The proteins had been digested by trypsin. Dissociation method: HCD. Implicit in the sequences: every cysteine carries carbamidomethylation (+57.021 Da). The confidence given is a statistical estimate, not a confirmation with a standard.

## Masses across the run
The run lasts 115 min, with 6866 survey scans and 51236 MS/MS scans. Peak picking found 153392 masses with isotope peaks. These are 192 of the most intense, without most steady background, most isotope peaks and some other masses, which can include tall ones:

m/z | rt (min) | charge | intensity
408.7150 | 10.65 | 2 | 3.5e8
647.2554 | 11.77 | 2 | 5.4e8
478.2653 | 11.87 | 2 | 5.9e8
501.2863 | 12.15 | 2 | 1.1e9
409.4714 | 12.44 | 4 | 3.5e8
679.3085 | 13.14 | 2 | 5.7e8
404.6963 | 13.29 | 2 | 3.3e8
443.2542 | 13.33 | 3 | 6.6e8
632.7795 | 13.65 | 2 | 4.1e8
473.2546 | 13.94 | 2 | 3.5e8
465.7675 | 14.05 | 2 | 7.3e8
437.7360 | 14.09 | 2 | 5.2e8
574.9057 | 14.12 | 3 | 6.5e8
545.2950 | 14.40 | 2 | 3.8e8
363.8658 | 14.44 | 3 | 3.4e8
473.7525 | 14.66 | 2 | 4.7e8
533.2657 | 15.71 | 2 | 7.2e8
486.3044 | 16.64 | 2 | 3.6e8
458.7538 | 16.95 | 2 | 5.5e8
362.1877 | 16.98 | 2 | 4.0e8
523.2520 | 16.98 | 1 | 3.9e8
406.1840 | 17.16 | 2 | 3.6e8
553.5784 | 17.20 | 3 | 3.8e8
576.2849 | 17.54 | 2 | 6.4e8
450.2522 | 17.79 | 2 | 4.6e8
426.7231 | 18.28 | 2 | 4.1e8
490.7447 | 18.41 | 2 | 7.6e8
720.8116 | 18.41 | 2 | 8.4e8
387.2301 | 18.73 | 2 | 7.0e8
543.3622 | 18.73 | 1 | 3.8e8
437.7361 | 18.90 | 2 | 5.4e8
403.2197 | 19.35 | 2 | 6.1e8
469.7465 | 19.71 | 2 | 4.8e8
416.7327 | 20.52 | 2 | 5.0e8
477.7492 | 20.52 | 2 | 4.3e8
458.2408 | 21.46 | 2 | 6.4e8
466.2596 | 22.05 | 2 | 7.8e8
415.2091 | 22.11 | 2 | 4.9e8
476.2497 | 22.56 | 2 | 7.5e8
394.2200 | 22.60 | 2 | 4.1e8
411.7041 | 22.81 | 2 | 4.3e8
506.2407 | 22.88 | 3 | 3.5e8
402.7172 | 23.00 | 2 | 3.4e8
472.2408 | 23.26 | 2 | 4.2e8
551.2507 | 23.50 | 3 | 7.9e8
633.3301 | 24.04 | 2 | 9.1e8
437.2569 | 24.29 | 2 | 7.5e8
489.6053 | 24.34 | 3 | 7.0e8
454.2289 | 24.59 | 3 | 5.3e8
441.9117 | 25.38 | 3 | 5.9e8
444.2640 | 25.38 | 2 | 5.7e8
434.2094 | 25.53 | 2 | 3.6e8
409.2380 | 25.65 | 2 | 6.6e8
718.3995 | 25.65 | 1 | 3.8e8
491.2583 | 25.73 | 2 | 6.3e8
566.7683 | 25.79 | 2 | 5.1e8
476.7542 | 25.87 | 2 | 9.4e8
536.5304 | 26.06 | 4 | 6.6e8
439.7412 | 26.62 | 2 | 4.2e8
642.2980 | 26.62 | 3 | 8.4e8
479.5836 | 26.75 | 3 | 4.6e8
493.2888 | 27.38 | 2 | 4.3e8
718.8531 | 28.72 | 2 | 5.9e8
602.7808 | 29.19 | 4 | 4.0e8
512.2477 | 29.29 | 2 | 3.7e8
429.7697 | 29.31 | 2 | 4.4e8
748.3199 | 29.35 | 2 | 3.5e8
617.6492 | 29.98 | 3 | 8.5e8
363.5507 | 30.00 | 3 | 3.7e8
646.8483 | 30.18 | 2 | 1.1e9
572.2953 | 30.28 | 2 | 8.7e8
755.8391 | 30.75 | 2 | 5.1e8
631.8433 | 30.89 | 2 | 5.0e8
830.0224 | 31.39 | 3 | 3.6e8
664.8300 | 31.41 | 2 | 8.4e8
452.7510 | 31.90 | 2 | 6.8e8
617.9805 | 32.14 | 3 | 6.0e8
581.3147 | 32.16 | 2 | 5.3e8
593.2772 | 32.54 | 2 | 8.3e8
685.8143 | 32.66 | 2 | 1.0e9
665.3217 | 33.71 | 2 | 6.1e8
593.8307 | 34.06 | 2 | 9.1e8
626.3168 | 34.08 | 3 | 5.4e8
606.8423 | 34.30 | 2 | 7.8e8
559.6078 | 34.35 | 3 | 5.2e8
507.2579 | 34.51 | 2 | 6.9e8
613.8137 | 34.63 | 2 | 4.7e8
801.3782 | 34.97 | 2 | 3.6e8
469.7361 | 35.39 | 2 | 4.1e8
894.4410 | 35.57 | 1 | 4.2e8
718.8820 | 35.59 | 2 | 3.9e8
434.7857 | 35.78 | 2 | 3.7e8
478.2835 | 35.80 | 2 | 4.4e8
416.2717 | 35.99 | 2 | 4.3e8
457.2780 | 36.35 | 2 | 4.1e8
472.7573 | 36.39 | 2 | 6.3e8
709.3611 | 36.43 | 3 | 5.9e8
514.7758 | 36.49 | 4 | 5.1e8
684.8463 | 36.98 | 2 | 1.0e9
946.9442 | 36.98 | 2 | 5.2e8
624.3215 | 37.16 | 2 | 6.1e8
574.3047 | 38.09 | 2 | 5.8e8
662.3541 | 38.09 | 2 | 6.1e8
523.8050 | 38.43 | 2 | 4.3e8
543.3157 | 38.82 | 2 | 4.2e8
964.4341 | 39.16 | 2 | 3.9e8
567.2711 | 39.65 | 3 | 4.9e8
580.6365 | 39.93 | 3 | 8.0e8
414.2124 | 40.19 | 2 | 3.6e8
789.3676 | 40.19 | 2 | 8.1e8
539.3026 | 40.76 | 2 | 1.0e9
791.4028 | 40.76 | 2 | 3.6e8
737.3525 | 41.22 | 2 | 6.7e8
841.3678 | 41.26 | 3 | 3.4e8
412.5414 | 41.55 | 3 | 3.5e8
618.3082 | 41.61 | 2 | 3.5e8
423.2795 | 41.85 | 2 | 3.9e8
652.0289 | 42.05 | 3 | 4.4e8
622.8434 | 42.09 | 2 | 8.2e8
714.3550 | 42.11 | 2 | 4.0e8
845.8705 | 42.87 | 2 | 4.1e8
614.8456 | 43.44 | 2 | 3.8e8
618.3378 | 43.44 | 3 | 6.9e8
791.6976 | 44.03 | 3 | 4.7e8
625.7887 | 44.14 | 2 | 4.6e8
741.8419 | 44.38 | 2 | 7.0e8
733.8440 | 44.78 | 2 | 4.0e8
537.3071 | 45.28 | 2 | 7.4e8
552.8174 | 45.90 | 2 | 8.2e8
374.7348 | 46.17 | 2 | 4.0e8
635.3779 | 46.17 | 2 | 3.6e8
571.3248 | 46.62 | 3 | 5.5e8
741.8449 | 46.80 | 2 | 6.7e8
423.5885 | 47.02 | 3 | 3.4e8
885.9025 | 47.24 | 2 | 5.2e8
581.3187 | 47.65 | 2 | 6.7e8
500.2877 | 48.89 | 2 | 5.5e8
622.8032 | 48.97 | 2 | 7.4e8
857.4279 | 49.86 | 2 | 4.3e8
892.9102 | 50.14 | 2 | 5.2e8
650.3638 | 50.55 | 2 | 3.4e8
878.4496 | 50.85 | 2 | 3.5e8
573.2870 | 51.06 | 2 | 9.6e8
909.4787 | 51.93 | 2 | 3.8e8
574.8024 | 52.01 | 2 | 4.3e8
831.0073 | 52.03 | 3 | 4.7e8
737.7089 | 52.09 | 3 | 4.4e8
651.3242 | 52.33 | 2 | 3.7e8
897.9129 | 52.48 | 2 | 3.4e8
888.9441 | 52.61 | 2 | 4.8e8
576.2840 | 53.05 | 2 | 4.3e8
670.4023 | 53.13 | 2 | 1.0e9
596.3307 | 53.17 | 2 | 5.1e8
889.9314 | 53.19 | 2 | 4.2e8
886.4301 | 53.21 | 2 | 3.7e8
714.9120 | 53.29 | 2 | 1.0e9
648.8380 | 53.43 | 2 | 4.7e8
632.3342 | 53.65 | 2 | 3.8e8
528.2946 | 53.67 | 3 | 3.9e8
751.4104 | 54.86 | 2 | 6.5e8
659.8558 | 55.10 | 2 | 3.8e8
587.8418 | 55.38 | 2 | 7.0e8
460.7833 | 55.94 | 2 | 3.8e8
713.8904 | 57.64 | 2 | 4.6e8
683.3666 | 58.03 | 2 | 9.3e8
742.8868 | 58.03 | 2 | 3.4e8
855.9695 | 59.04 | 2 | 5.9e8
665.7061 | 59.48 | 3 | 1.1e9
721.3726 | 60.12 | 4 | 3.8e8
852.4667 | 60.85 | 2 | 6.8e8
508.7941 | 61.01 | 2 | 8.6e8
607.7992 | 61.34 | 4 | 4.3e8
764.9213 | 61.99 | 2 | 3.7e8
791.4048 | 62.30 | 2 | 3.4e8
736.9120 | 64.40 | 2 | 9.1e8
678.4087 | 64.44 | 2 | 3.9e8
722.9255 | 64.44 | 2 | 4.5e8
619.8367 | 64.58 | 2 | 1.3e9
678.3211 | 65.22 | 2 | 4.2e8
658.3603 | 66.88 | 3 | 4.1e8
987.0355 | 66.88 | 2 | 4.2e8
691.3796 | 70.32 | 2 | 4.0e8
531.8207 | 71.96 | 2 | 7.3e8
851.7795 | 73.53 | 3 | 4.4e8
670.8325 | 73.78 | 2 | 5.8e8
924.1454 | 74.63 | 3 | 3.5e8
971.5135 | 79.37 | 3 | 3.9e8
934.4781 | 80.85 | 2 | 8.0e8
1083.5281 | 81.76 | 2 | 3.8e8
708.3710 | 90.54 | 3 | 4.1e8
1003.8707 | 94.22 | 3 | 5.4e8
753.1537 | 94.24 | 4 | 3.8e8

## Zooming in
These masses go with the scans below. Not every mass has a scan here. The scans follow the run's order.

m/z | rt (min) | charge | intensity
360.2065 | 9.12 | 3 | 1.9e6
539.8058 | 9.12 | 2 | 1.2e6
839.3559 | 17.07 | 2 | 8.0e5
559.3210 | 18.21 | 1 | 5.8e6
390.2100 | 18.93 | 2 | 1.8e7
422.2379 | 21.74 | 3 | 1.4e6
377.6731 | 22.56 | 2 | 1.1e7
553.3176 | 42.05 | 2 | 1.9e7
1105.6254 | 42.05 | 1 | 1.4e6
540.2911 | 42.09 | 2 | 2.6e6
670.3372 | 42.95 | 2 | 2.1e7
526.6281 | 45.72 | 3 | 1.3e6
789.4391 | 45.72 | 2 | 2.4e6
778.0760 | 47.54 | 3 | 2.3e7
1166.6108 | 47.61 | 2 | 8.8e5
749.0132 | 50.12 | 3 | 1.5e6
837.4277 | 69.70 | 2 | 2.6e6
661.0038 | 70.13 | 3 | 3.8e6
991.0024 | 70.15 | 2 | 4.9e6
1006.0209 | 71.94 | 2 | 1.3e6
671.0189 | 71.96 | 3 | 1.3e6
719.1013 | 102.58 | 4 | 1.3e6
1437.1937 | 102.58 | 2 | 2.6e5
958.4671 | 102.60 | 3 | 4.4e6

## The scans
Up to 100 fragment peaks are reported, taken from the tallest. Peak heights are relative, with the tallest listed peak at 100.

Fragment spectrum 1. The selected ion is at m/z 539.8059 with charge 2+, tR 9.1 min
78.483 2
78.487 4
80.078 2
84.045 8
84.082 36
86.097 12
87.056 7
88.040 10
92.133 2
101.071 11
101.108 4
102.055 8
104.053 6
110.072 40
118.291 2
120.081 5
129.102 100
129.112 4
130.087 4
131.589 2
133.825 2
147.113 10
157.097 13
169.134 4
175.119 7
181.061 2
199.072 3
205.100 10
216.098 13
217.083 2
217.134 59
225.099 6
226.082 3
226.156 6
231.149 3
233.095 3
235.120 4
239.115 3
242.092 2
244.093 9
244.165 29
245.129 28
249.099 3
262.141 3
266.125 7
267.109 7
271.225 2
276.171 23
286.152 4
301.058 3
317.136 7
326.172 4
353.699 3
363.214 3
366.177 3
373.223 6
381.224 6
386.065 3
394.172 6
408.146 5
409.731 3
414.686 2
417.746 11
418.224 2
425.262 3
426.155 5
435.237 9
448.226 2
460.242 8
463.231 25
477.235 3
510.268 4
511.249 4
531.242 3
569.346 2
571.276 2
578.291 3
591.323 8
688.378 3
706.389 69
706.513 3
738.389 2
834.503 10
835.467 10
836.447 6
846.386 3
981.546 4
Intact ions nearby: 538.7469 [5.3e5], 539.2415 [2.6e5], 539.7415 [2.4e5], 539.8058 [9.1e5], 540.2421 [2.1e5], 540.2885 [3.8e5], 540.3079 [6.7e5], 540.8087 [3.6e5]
Ranking:
1) PFKPVEHPK, near certain
Fragment annotation: 129.102 y1-H2O, 706.389 y6, 217.134 a2, 110.072 imm H, 84.082 imm K-NH3, 244.165 y2, 245.129 b2, 463.231 internal PVEH, 276.171 b5-H2O++, 417.746 y7++, 147.113 y1, 591.323 y5-H2O, 84.045 imm E-H2O, 102.055 imm E, 373.223 b3, 381.224 y3, 226.156 y2-H2O, 120.081 imm F, 326.172 internal PVE, 981.546 y8, 510.268 y4, 130.087 y1-NH3, 101.108 imm K, 353.699 y6++, 366.177 internal VEH, 688.378 y6-H2O, 363.214 y3-H2O, 569.346 b5, 418.224 b7++

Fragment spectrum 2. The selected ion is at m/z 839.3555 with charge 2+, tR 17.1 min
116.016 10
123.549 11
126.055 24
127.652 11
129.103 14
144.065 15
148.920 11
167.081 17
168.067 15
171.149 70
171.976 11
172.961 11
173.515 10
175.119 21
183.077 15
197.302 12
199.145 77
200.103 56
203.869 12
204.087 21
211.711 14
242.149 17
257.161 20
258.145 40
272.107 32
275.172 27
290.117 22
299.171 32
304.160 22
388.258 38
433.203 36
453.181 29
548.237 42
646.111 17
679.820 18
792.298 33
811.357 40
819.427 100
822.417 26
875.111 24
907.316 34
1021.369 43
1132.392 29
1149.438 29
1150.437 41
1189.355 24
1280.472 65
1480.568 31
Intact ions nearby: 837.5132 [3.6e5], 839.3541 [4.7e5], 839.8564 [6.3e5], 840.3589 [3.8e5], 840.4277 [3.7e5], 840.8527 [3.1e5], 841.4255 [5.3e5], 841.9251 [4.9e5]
Ranking:
1) VVAQMQNDEDDEER, near certain
Fragment annotation: 199.145 b2, 171.149 a2, 1280.472 y10, 1021.369 y8, 548.237 y4, 1150.437 y9 isotope, 433.203 y3, 907.316 y7, 792.298 y6, 299.171 internal VAQ, 1149.438 y9, 1132.392 y9-NH3, 304.160 y2, 175.119 y1

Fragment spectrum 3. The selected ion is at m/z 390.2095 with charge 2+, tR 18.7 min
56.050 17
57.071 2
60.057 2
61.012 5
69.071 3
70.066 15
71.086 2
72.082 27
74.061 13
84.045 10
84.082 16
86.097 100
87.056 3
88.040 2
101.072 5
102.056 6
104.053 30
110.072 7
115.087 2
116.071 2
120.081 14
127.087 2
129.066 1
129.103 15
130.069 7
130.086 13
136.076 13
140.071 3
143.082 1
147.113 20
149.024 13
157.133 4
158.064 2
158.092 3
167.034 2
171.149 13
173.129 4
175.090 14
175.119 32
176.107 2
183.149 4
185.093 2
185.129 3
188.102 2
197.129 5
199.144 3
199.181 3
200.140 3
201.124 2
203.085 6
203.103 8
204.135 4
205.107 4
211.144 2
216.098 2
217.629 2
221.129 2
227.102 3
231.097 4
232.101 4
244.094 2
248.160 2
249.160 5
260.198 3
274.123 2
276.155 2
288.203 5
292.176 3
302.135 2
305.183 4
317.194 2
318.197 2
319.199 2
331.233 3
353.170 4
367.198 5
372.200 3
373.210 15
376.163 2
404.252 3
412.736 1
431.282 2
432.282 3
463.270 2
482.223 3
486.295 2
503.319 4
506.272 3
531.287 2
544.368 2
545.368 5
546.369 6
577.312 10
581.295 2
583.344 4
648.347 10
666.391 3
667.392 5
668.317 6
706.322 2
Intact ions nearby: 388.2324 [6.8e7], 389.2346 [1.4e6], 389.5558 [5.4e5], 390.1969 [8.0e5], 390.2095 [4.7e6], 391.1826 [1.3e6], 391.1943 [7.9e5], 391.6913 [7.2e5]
Ranking:
1) TTM(ox)IAAR, long shot
Fragment annotation: 86.097 imm L/I, 175.119 y1, 104.053 imm M, 74.061 a1, 577.312 y5, 203.103 b2, 158.092 y1-NH3, 185.093 b2-H2O, 317.194 y3

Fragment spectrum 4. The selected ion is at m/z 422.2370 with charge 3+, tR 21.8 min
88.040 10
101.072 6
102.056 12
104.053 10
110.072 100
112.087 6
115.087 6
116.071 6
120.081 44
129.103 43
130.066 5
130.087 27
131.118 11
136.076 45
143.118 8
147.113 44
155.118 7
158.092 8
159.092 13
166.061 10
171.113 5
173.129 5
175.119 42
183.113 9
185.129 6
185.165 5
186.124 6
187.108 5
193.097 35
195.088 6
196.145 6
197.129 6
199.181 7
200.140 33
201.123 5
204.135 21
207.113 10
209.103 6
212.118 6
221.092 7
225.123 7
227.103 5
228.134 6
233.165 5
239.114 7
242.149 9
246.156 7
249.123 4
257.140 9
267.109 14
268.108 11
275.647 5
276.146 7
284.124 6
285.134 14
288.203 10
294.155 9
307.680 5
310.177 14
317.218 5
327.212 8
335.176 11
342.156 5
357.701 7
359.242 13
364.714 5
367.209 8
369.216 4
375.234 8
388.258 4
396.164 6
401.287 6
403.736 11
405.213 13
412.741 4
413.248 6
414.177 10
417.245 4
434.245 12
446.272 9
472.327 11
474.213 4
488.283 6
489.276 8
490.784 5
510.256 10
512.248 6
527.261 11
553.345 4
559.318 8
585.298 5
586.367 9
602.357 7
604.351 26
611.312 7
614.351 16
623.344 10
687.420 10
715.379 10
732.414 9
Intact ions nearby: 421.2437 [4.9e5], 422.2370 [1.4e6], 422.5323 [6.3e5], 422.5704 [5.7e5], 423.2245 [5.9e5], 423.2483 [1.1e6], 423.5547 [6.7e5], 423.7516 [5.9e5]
Ranking:
1) FHGVHTNILAR, near certain
Fragment annotation: 110.072 imm H, 120.081 imm F, 175.119 y1, 285.134 b2, 359.242 y3, 472.327 y4, 403.736 y7-H2O++, 687.420 y6, 294.155 internal HGV, 586.367 y5, 257.140 a2, 559.318 y10++, 158.092 y1-NH3, 246.156 y2, 112.087 imm R-NH3, 490.784 y9++, 342.156 b3, 412.741 y7++

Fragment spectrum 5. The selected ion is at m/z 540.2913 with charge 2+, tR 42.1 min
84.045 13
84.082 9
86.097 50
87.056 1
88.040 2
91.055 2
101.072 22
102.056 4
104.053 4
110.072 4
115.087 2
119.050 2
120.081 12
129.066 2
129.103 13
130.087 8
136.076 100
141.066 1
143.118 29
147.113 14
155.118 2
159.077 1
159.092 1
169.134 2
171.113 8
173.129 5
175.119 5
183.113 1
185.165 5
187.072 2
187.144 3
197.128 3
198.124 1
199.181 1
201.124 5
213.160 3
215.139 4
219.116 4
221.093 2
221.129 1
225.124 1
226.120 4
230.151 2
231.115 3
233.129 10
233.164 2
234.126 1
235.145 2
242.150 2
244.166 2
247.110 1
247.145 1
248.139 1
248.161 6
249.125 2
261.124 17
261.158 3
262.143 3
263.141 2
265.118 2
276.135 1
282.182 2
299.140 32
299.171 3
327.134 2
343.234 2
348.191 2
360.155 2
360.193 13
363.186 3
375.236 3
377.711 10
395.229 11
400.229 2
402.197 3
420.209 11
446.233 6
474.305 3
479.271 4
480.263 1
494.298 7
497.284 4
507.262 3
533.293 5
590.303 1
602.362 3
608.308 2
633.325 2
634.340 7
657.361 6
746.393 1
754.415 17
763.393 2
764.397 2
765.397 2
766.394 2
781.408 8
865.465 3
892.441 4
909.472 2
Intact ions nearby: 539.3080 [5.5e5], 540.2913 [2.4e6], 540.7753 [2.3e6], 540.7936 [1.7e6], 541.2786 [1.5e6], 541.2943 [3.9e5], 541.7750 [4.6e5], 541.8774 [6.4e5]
Ranking:
1) GLQFTLGTDK, near certain
Fragment annotation: 86.097 imm L/I, 143.118 a2, 101.072 imm Q, 147.113 y1, 84.045 imm Q-NH3, 129.103 y1-H2O, 120.081 imm F, 420.209 y4, 84.082 imm K-NH3, 171.113 b2, 781.408 y7, 130.087 y1-NH3, 634.340 y6, 533.293 y5, 892.441 y8-NH3, 299.171 b3, 262.143 y2, 402.197 y4-H2O, 363.186 y3, 909.472 y8, 88.040 imm D, 763.393 y7-H2O
Probably mixed in: YYPYVFTK, 2+, precursor 540.78. Ions: 248.161 y2, 327.134 b2, 395.229 y3, 494.298 y4, 657.361 y5, 754.415 y6

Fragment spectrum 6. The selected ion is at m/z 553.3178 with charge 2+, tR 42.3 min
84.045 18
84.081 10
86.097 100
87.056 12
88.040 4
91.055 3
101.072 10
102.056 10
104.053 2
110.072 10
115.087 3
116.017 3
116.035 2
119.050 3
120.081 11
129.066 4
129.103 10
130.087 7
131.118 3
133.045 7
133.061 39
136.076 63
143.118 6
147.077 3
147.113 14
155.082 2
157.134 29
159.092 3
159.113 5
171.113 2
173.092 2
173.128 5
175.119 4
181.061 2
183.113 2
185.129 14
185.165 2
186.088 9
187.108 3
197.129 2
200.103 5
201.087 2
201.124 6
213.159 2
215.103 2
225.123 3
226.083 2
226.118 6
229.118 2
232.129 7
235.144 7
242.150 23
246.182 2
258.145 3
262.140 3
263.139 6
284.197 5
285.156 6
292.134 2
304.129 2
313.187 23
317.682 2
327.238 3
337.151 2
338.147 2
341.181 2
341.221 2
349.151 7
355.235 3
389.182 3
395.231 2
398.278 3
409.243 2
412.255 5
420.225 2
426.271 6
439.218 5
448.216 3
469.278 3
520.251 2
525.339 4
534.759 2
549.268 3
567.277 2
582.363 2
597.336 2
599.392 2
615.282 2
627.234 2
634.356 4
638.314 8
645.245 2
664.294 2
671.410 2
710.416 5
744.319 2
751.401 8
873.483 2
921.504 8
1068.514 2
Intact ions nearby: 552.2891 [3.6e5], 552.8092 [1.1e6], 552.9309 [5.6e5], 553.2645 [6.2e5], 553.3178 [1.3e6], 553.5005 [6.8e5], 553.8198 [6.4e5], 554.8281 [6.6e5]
Ranking:
1) ALGLIAQYEK, near certain
Fragment annotation: 86.097 imm L/I, 136.076 imm Y, 157.134 a2, 242.150 b3, 84.045 imm E-H2O, 147.113 y1, 185.129 b2, 84.081 imm K-NH3, 101.072 imm Q, 129.103 y1-H2O, 102.056 imm E, 751.401 y6, 921.504 y8, 638.314 y5, 130.087 y1-NH3, 143.118 internal LG-CO, 200.103 internal AQ, 284.197 internal LGL, 439.218 y3, 327.238 a4, 549.268 y4-H2O, 355.235 b4, 258.145 y2-H2O, 171.113 internal LG, 567.277 y4
Probably mixed in: IQAIVGQYVN, 2+, precursor 552.81. Ions: 133.061 y1, 232.129 y2, 313.187 b3, 426.271 b4, 525.339 b5, 582.363 b6, 710.416 b7, 873.483 b8

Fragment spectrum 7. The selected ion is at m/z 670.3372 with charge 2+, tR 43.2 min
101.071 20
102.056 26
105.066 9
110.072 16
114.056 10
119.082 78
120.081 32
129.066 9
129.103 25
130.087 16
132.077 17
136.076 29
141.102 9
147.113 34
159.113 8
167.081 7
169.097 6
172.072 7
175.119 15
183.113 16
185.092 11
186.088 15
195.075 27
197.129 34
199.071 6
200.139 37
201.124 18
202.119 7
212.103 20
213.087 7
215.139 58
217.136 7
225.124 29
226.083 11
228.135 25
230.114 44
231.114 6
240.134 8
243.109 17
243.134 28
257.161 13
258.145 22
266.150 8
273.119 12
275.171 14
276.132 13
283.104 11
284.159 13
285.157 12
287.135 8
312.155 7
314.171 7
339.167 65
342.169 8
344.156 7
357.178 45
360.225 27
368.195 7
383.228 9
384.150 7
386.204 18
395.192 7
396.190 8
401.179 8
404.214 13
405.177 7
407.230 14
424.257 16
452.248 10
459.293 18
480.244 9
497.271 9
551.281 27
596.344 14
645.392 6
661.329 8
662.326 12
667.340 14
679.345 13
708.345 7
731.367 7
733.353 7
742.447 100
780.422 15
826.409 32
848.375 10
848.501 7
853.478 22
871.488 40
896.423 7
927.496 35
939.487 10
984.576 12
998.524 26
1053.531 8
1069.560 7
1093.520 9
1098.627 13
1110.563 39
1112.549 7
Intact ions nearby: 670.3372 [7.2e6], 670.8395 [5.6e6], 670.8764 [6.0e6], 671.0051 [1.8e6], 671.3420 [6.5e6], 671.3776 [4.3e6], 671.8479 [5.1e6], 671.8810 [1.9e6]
Ranking: unassigned

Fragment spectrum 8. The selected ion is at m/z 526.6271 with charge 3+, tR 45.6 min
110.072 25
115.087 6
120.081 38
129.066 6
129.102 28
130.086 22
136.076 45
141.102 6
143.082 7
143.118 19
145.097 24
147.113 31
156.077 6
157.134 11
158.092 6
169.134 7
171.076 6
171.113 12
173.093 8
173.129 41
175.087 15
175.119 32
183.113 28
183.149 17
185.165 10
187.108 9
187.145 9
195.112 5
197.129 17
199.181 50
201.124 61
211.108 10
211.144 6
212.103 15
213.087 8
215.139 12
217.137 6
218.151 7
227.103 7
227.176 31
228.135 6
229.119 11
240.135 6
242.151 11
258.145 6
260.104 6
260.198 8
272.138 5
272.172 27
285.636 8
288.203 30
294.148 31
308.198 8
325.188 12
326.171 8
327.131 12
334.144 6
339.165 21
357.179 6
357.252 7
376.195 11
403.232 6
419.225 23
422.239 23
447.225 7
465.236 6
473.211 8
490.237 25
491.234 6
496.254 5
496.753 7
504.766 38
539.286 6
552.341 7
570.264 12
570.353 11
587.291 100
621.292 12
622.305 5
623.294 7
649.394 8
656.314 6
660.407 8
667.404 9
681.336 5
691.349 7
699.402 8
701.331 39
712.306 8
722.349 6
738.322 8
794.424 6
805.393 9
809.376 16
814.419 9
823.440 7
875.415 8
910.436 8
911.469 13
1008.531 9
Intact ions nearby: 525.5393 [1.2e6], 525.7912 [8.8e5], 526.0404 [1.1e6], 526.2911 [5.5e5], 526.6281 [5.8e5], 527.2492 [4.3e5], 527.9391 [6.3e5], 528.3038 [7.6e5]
Ranking:
1) LLLTEPPLNPNSNR, near certain
Fragment annotation: 587.291 y5, 199.181 a2, 701.331 y6, 504.766 y9++, 175.119 y1, 227.176 b2, 294.148 y5++, 490.237 y4, 422.239 internal PPLN, 911.469 y8, 570.264 y5-NH3, 325.188 internal PLN, 376.195 y3, 570.353 b5, 1008.531 y9, 667.404 b6, 814.419 y7, 649.394 b6-H2O, 473.211 y4-NH3, 285.636 y5-NH3++, 308.198 internal PPL, 552.341 b5-H2O, 158.092 y1-NH3, 496.254 y9-NH3++, 272.138 y2-NH3

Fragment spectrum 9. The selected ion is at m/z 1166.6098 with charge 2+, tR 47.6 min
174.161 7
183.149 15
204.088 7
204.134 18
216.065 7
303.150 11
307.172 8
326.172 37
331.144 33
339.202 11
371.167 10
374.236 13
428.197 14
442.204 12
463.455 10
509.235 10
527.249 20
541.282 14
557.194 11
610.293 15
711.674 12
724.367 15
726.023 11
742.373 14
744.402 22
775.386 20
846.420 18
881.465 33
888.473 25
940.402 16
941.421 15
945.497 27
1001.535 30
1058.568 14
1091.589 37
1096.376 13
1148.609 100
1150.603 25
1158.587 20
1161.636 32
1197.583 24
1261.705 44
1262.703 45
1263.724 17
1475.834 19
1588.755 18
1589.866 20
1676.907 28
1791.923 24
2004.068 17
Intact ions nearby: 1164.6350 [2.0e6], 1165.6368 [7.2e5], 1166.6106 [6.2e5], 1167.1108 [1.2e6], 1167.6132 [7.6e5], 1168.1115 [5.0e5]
Ranking:
1) IGCPLDSNTIIGPLHNQQAVGK, near certain
Fragment annotation: 1148.609 y11, 1262.703 y12 isotope, 1261.705 y12, 1091.589 y10, 326.172 internal PLD, 331.144 b3, 881.465 y8, 1001.535 y19++, 1676.907 y16, 1791.923 y17, 744.402 y7, 1589.866 y15, 527.249 internal PLDSN, 1475.834 y14, 204.134 y2, 940.402 b9-H2O, 941.421 b9-NH3, 428.197 b4, 541.282 b5, 374.236 y4, 442.204 internal NQQA, 303.150 a3, 371.167 internal NQQ

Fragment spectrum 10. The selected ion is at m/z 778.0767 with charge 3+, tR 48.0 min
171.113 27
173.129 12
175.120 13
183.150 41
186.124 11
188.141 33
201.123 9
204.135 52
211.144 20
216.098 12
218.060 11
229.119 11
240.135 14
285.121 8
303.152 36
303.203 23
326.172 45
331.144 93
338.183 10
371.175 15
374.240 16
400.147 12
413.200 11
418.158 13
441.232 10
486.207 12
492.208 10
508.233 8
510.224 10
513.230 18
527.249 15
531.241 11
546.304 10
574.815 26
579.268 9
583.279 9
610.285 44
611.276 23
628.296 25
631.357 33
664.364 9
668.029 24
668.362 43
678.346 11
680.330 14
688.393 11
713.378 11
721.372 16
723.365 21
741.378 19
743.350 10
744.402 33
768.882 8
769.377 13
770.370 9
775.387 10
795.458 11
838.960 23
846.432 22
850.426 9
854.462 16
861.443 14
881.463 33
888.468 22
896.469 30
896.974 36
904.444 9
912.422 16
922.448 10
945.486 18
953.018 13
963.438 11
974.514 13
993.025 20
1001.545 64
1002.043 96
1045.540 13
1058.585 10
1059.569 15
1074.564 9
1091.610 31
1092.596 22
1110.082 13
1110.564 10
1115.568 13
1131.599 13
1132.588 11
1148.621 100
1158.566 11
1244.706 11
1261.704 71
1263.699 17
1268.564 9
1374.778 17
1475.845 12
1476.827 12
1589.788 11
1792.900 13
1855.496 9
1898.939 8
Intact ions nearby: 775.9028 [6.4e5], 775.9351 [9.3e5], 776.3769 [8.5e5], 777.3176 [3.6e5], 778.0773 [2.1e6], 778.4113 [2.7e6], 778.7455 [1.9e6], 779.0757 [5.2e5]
Same neutral mass as scan 9, in a different charge state and at about the same time. Shared peaks include scan 9's y4, y7, y8, y10, y11, y12, y14 and y19++.
Ranking:
1) IGCPLDSNTIIGPLHNQQAVGK, near certain
Fragment annotation: 1148.621 y11, 1002.043 y19++ isotope, 331.144 b3, 1261.704 y12, 1001.545 y19++, 204.135 y2, 326.172 internal PLD, 668.362 y19+++ isotope, 183.150 internal PL-CO, 303.152 a3, 896.974 y17++ isotope, 744.402 y7, 881.463 y8, 631.357 y12++, 1091.610 y10, 896.469 y17++, 171.113 b2, 574.815 y11++, 628.296 internal PLDSNT, 668.029 y19+++, 838.960 y16++, 303.203 y3, 211.144 internal PL, 993.025 y19-NH3++, 1374.778 y13, 374.240 y4, 721.372 y20+++, 371.175 internal CPL, 527.249 internal PLDSN, 418.158 internal DSNT, 953.018 y18++, 1131.599 y11-NH3, 1110.082 y21++, 216.098 internal NT, 1475.845 y14, 186.124 y2-H2O, 229.119 internal LD, 218.060 internal GC, 441.232 y8++, 546.304 y10++, 743.350 b7, 1074.564 y10-NH3, 201.123 internal LD-CO

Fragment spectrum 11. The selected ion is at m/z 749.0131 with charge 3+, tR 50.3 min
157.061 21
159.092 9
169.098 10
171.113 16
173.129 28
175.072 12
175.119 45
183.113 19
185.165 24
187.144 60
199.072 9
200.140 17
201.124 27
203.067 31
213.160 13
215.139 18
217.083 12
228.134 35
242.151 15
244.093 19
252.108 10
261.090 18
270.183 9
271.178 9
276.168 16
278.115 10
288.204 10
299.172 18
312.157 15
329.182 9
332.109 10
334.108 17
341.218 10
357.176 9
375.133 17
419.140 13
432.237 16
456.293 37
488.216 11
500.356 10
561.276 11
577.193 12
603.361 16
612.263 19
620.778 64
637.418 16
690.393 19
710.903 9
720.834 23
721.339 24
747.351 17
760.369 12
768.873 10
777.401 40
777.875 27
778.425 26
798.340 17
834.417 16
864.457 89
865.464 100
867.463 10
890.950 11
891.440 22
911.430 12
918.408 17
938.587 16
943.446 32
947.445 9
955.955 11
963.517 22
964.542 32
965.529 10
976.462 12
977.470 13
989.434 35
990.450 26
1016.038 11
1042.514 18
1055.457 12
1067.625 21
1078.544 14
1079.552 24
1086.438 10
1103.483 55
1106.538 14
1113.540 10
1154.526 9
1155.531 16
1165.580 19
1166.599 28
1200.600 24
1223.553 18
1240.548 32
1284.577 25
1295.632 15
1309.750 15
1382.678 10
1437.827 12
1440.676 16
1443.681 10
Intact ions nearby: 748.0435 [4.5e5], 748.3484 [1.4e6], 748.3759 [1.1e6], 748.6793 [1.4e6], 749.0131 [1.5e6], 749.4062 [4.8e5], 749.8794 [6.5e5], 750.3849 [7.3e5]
Ranking:
1) SDMENIISIHNANNEEAWR with an M+2 precursor, very likely
Fragment annotation: 620.778 y10++, 1103.483 y9, 175.119 y1, 1240.548 y10, 203.067 b2, 721.339 y12++ isotope, 720.834 y12++, 612.263 y10-NH3++, 334.108 b3, 375.133 internal MEN, 918.408 y7, 432.237 y3, 1440.676 y12, 577.193 b5, 175.072 a2, 890.950 y15++, 488.216 internal MENI, 561.276 y4, 768.873 y13-NH3++, 341.218 internal NII, 357.176 internal ENI, 159.092 imm W

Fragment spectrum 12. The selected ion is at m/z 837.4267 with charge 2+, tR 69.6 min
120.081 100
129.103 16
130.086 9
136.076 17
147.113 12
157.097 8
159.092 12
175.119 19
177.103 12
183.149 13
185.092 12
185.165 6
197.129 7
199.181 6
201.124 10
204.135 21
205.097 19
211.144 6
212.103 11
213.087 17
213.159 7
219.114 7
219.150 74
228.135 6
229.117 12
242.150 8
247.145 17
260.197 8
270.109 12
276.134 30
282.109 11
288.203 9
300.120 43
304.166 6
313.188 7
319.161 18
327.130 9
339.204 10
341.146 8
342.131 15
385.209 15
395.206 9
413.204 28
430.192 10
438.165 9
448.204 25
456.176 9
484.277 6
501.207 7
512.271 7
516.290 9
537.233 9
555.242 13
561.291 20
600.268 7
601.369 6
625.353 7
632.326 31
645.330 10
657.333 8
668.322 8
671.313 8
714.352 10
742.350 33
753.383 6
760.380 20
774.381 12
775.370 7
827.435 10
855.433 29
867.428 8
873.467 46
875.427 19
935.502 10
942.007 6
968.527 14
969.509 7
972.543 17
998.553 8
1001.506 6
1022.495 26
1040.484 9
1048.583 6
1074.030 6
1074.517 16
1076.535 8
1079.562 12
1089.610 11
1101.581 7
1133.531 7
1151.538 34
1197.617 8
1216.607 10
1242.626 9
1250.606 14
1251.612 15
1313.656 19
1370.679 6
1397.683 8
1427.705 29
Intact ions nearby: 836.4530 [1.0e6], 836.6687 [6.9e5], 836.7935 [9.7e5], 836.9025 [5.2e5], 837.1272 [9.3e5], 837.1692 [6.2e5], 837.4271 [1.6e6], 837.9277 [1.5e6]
Ranking:
1) FVGGPDEVLQAIEDGK, near certain
Fragment annotation: 120.081 imm F, 219.150 a2, 873.467 y8, 632.326 y6, 1427.705 y14, 448.204 y4, 204.135 y2, 561.291 y5, 760.380 y7, 1313.656 y12, 319.161 y3, 247.145 b2, 972.543 y9, 129.103 y1-H2O, 342.131 internal PDE, 147.113 y1, 270.109 internal GPD, 212.103 internal GGP, 1216.607 y11, 714.352 y14++, 430.192 y4-H2O, 327.130 internal GGPD, 130.086 y1-NH3, 657.333 y12++, 1101.581 y10, 313.188 internal LQA, 1370.679 y13, 304.166 b3

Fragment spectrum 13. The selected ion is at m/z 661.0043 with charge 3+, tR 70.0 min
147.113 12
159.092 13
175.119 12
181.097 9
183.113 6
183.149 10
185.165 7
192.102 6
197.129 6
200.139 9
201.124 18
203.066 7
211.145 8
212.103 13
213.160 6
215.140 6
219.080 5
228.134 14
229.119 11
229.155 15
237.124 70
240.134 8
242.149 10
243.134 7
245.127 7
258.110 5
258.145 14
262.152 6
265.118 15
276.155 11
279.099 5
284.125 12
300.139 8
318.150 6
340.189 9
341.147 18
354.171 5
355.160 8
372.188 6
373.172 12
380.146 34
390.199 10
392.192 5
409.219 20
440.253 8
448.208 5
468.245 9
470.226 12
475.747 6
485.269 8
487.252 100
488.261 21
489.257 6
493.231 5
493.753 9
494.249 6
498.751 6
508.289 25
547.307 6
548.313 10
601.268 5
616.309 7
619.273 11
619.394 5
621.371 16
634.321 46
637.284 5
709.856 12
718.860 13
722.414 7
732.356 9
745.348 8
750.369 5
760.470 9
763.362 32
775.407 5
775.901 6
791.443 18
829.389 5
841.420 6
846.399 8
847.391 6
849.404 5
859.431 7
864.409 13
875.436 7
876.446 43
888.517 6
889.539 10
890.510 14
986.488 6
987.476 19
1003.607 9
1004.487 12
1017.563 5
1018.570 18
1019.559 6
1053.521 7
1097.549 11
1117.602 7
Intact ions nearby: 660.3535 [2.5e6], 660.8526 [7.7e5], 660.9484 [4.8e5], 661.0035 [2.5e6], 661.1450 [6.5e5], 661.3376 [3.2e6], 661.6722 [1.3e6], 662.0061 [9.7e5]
Ranking:
1) TYDLGSLNIQLEFPNEK, near certain
Fragment annotation: 487.252 y4, 237.124 a2, 634.321 y5, 876.446 y7, 380.146 b3, 763.362 y6, 987.476 y8-NH3, 201.124 internal SL, 341.147 internal PNE, 265.118 b2, 258.145 y2-H2O, 228.134 internal LN, 212.103 internal PN, 864.409 b8, 470.226 y4-NH3, 373.172 y3-NH3, 147.113 y1, 619.273 b6-H2O, 276.155 y2, 229.119 internal DL, 242.149 internal IQ, 390.199 y3, 200.139 internal LN-CO, 493.753 y8-H2O++, 732.356 b7-H2O, 745.348 y6-H2O, 846.399 b8-H2O, 1117.602 y9, 245.127 internal FP, 243.134 internal LE, 183.113 internal SL-H2O, 372.188 y3-H2O, 986.488 y8-H2O, 494.249 y8-NH3++, 847.391 b8-NH3, 215.140 internal LE-CO, 637.284 b6, 279.099 internal YD, 750.369 b7, 493.231 b4

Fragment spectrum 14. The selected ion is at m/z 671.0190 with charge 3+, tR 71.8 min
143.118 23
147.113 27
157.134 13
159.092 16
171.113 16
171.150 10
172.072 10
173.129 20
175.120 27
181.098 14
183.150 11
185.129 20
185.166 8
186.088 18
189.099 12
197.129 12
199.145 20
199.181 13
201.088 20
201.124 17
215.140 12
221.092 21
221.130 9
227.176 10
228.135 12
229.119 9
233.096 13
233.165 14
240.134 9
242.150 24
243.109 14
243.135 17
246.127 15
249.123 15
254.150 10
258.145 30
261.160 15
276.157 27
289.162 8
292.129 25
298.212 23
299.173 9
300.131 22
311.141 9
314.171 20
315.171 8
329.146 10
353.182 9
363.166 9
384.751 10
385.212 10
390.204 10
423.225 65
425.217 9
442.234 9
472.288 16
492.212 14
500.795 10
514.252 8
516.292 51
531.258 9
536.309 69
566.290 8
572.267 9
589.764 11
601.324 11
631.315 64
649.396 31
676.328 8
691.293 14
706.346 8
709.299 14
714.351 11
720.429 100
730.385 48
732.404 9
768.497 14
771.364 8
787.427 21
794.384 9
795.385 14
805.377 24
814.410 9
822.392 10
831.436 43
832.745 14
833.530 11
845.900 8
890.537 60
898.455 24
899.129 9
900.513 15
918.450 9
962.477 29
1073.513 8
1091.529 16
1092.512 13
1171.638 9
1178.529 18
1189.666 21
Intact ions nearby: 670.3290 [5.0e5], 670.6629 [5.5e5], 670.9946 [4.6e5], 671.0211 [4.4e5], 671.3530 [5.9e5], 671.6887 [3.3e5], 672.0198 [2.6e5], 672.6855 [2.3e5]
Ranking:
1) YGIGSACIGGGQGIAILFEK, near certain
Fragment annotation: 720.429 y6, 536.309 y4, 423.225 y3, 890.537 y8, 649.396 y5, 258.145 y2-H2O, 276.157 y2, 147.113 y1, 242.150 internal GIA, 298.212 internal IAI, 300.131 internal GGGQ, 221.092 b2, 1189.666 y12, 1178.529 b13, 691.293 b7-H2O, 709.299 b7, 243.109 internal GGQ, 228.135 internal GIG, 390.204 internal LFE, 822.392 b8, 500.795 y9-H2O++, 172.072 internal GGG, 794.384 a8, 531.258 b6-H2O, 1171.638 y12-H2O, 299.173 internal QGI

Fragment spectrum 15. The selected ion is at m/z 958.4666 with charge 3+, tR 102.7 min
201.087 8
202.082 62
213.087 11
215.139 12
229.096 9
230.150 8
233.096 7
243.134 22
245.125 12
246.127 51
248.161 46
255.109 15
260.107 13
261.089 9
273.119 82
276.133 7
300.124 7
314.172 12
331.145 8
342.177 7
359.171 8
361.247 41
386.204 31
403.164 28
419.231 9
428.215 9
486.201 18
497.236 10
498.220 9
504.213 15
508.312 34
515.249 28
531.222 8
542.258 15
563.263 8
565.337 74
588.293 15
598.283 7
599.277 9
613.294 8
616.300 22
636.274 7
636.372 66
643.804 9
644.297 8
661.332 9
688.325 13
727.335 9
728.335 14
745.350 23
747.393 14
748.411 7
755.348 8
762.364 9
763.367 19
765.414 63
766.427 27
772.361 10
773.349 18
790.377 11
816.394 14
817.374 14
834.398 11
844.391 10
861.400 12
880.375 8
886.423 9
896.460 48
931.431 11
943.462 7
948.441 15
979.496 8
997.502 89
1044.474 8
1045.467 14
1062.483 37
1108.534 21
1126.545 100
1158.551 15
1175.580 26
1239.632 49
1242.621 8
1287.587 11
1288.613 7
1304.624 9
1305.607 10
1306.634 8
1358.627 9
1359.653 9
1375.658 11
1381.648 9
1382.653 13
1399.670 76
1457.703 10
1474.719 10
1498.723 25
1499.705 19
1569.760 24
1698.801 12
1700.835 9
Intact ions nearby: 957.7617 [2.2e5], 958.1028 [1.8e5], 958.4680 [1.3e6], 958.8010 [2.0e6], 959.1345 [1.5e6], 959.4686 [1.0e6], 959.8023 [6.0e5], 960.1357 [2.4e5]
Ranking:
1) NSALETFANNLEAVCIETMEAGFLTK, near certain
Fragment annotation: 1126.545 y10, 997.502 y9, 273.119 b3, 1399.670 y12, 565.337 y5, 636.372 y6, 765.414 y7, 202.082 b2, 1239.632 y11, 896.460 y8, 248.161 y2, 361.247 y3, 1062.483 b10, 508.312 y4, 386.204 b4, 515.249 b5, 403.164 internal CIE, 1175.580 b11, 1498.723 y13, 1569.760 y14, 745.350 b7-H2O, 243.134 internal LE, 616.300 b6, 1108.534 y10-H2O, 763.367 b7, 255.109 b3-H2O, 504.213 internal CIET, 1158.551 b11-NH3, 948.441 b9, 1045.467 b10-NH3, 747.393 y7-H2O, 817.374 b8-NH3, 816.394 b8-H2O, 260.107 internal VC, 1382.653 y12-NH3, 314.172 internal ALE, 1698.801 y15, 245.125 a3, 215.139 internal LT, 834.398 b8, 931.431 b9-NH3, 1375.658 b13, 1287.587 b12-NH3, 1474.719 b14, 497.236 b5-H2O, 1457.703 b14-NH3, 498.220 b5-NH3, 599.277 b6-NH3, 1304.624 b12, 419.231 internal GFLT, 1381.648 y12-H2O, 261.089 internal ME, 1358.627 b13-NH3, 428.215 internal NLEA, 979.496 y9-H2O, 1044.474 b10-H2O, 230.150 y2-H2O, 201.087 internal EA, 331.145 internal AVC, 233.096 internal TM, 276.133 internal AGF, 342.177 internal NNL, 598.283 b6-H2O

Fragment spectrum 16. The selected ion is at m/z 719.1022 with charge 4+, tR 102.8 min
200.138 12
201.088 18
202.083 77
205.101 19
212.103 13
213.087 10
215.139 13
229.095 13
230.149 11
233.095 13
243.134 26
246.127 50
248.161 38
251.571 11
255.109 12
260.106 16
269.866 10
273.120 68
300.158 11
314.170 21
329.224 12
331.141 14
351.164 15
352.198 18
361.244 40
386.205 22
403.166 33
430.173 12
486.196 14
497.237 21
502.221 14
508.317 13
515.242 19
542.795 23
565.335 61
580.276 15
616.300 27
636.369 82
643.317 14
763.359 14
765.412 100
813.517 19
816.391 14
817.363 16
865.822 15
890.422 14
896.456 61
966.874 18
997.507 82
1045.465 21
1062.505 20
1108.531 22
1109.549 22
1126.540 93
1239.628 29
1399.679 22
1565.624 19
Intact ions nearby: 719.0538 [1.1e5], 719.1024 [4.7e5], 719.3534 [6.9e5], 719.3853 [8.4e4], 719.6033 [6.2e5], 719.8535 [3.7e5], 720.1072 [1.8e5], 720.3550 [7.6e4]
Same neutral mass as scan 15, at another charge and at about the same time. The peaks in common include scan 15's y5, y6, y7, y8, y9, y10, y11 and y12.
Ranking:
1) NSALETFANNLEAVCIETMEAGFLTK, near certain
Fragment annotation: 765.412 y7, 1126.540 y10, 997.507 y9, 636.369 y6, 202.083 b2, 273.120 b3, 896.456 y8, 565.335 y5, 361.244 y3, 248.161 y2, 403.166 internal CIE, 1239.628 y11, 616.300 b6, 243.134 internal LE, 1108.531 y10-H2O, 386.205 b4, 1399.679 y12, 1045.465 b10-NH3, 497.237 b5-H2O, 314.170 internal ALE, 1062.505 b10, 515.242 b5, 205.101 internal TM-CO, 201.088 internal EA, 260.106 internal VC, 817.363 b8-NH3, 816.391 b8-H2O, 763.359 b7, 229.095 internal NN, 508.317 y4, 233.095 internal TM, 215.139 internal LT, 255.109 b3-H2O, 300.158 internal EAV, 230.149 y2-H2O

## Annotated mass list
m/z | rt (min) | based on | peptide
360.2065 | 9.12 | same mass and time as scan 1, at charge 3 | PFKPVEHPK
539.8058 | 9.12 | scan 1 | PFKPVEHPK
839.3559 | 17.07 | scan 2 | VVAQMQNDEDDEER
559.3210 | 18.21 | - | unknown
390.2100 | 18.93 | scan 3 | TTM(ox)IAAR (only a guess)
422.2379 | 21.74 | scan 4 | FHGVHTNILAR
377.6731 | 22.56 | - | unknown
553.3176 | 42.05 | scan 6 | ALGLIAQYEK
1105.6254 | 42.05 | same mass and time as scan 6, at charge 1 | ALGLIAQYEK
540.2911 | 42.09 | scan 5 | GLQFTLGTDK
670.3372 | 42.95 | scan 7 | unknown
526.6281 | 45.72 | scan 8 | LLLTEPPLNPNSNR
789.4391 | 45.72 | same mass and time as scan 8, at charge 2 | LLLTEPPLNPNSNR
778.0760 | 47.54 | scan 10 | IGCPLDSNTIIGPLHNQQAVGK
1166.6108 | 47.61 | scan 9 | IGCPLDSNTIIGPLHNQQAVGK
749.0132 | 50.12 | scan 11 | SDMENIISIHNANNEEAWR with an M+2 precursor
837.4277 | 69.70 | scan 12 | FVGGPDEVLQAIEDGK
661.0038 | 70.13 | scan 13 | TYDLGSLNIQLEFPNEK
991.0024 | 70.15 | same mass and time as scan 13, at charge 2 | TYDLGSLNIQLEFPNEK
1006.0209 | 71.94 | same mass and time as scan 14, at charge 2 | YGIGSACIGGGQGIAILFEK
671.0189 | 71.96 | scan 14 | YGIGSACIGGGQGIAILFEK
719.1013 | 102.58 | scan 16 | NSALETFANNLEAVCIETMEAGFLTK
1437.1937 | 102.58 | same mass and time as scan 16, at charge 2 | NSALETFANNLEAVCIETMEAGFLTK
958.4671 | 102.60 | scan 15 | NSALETFANNLEAVCIETMEAGFLTK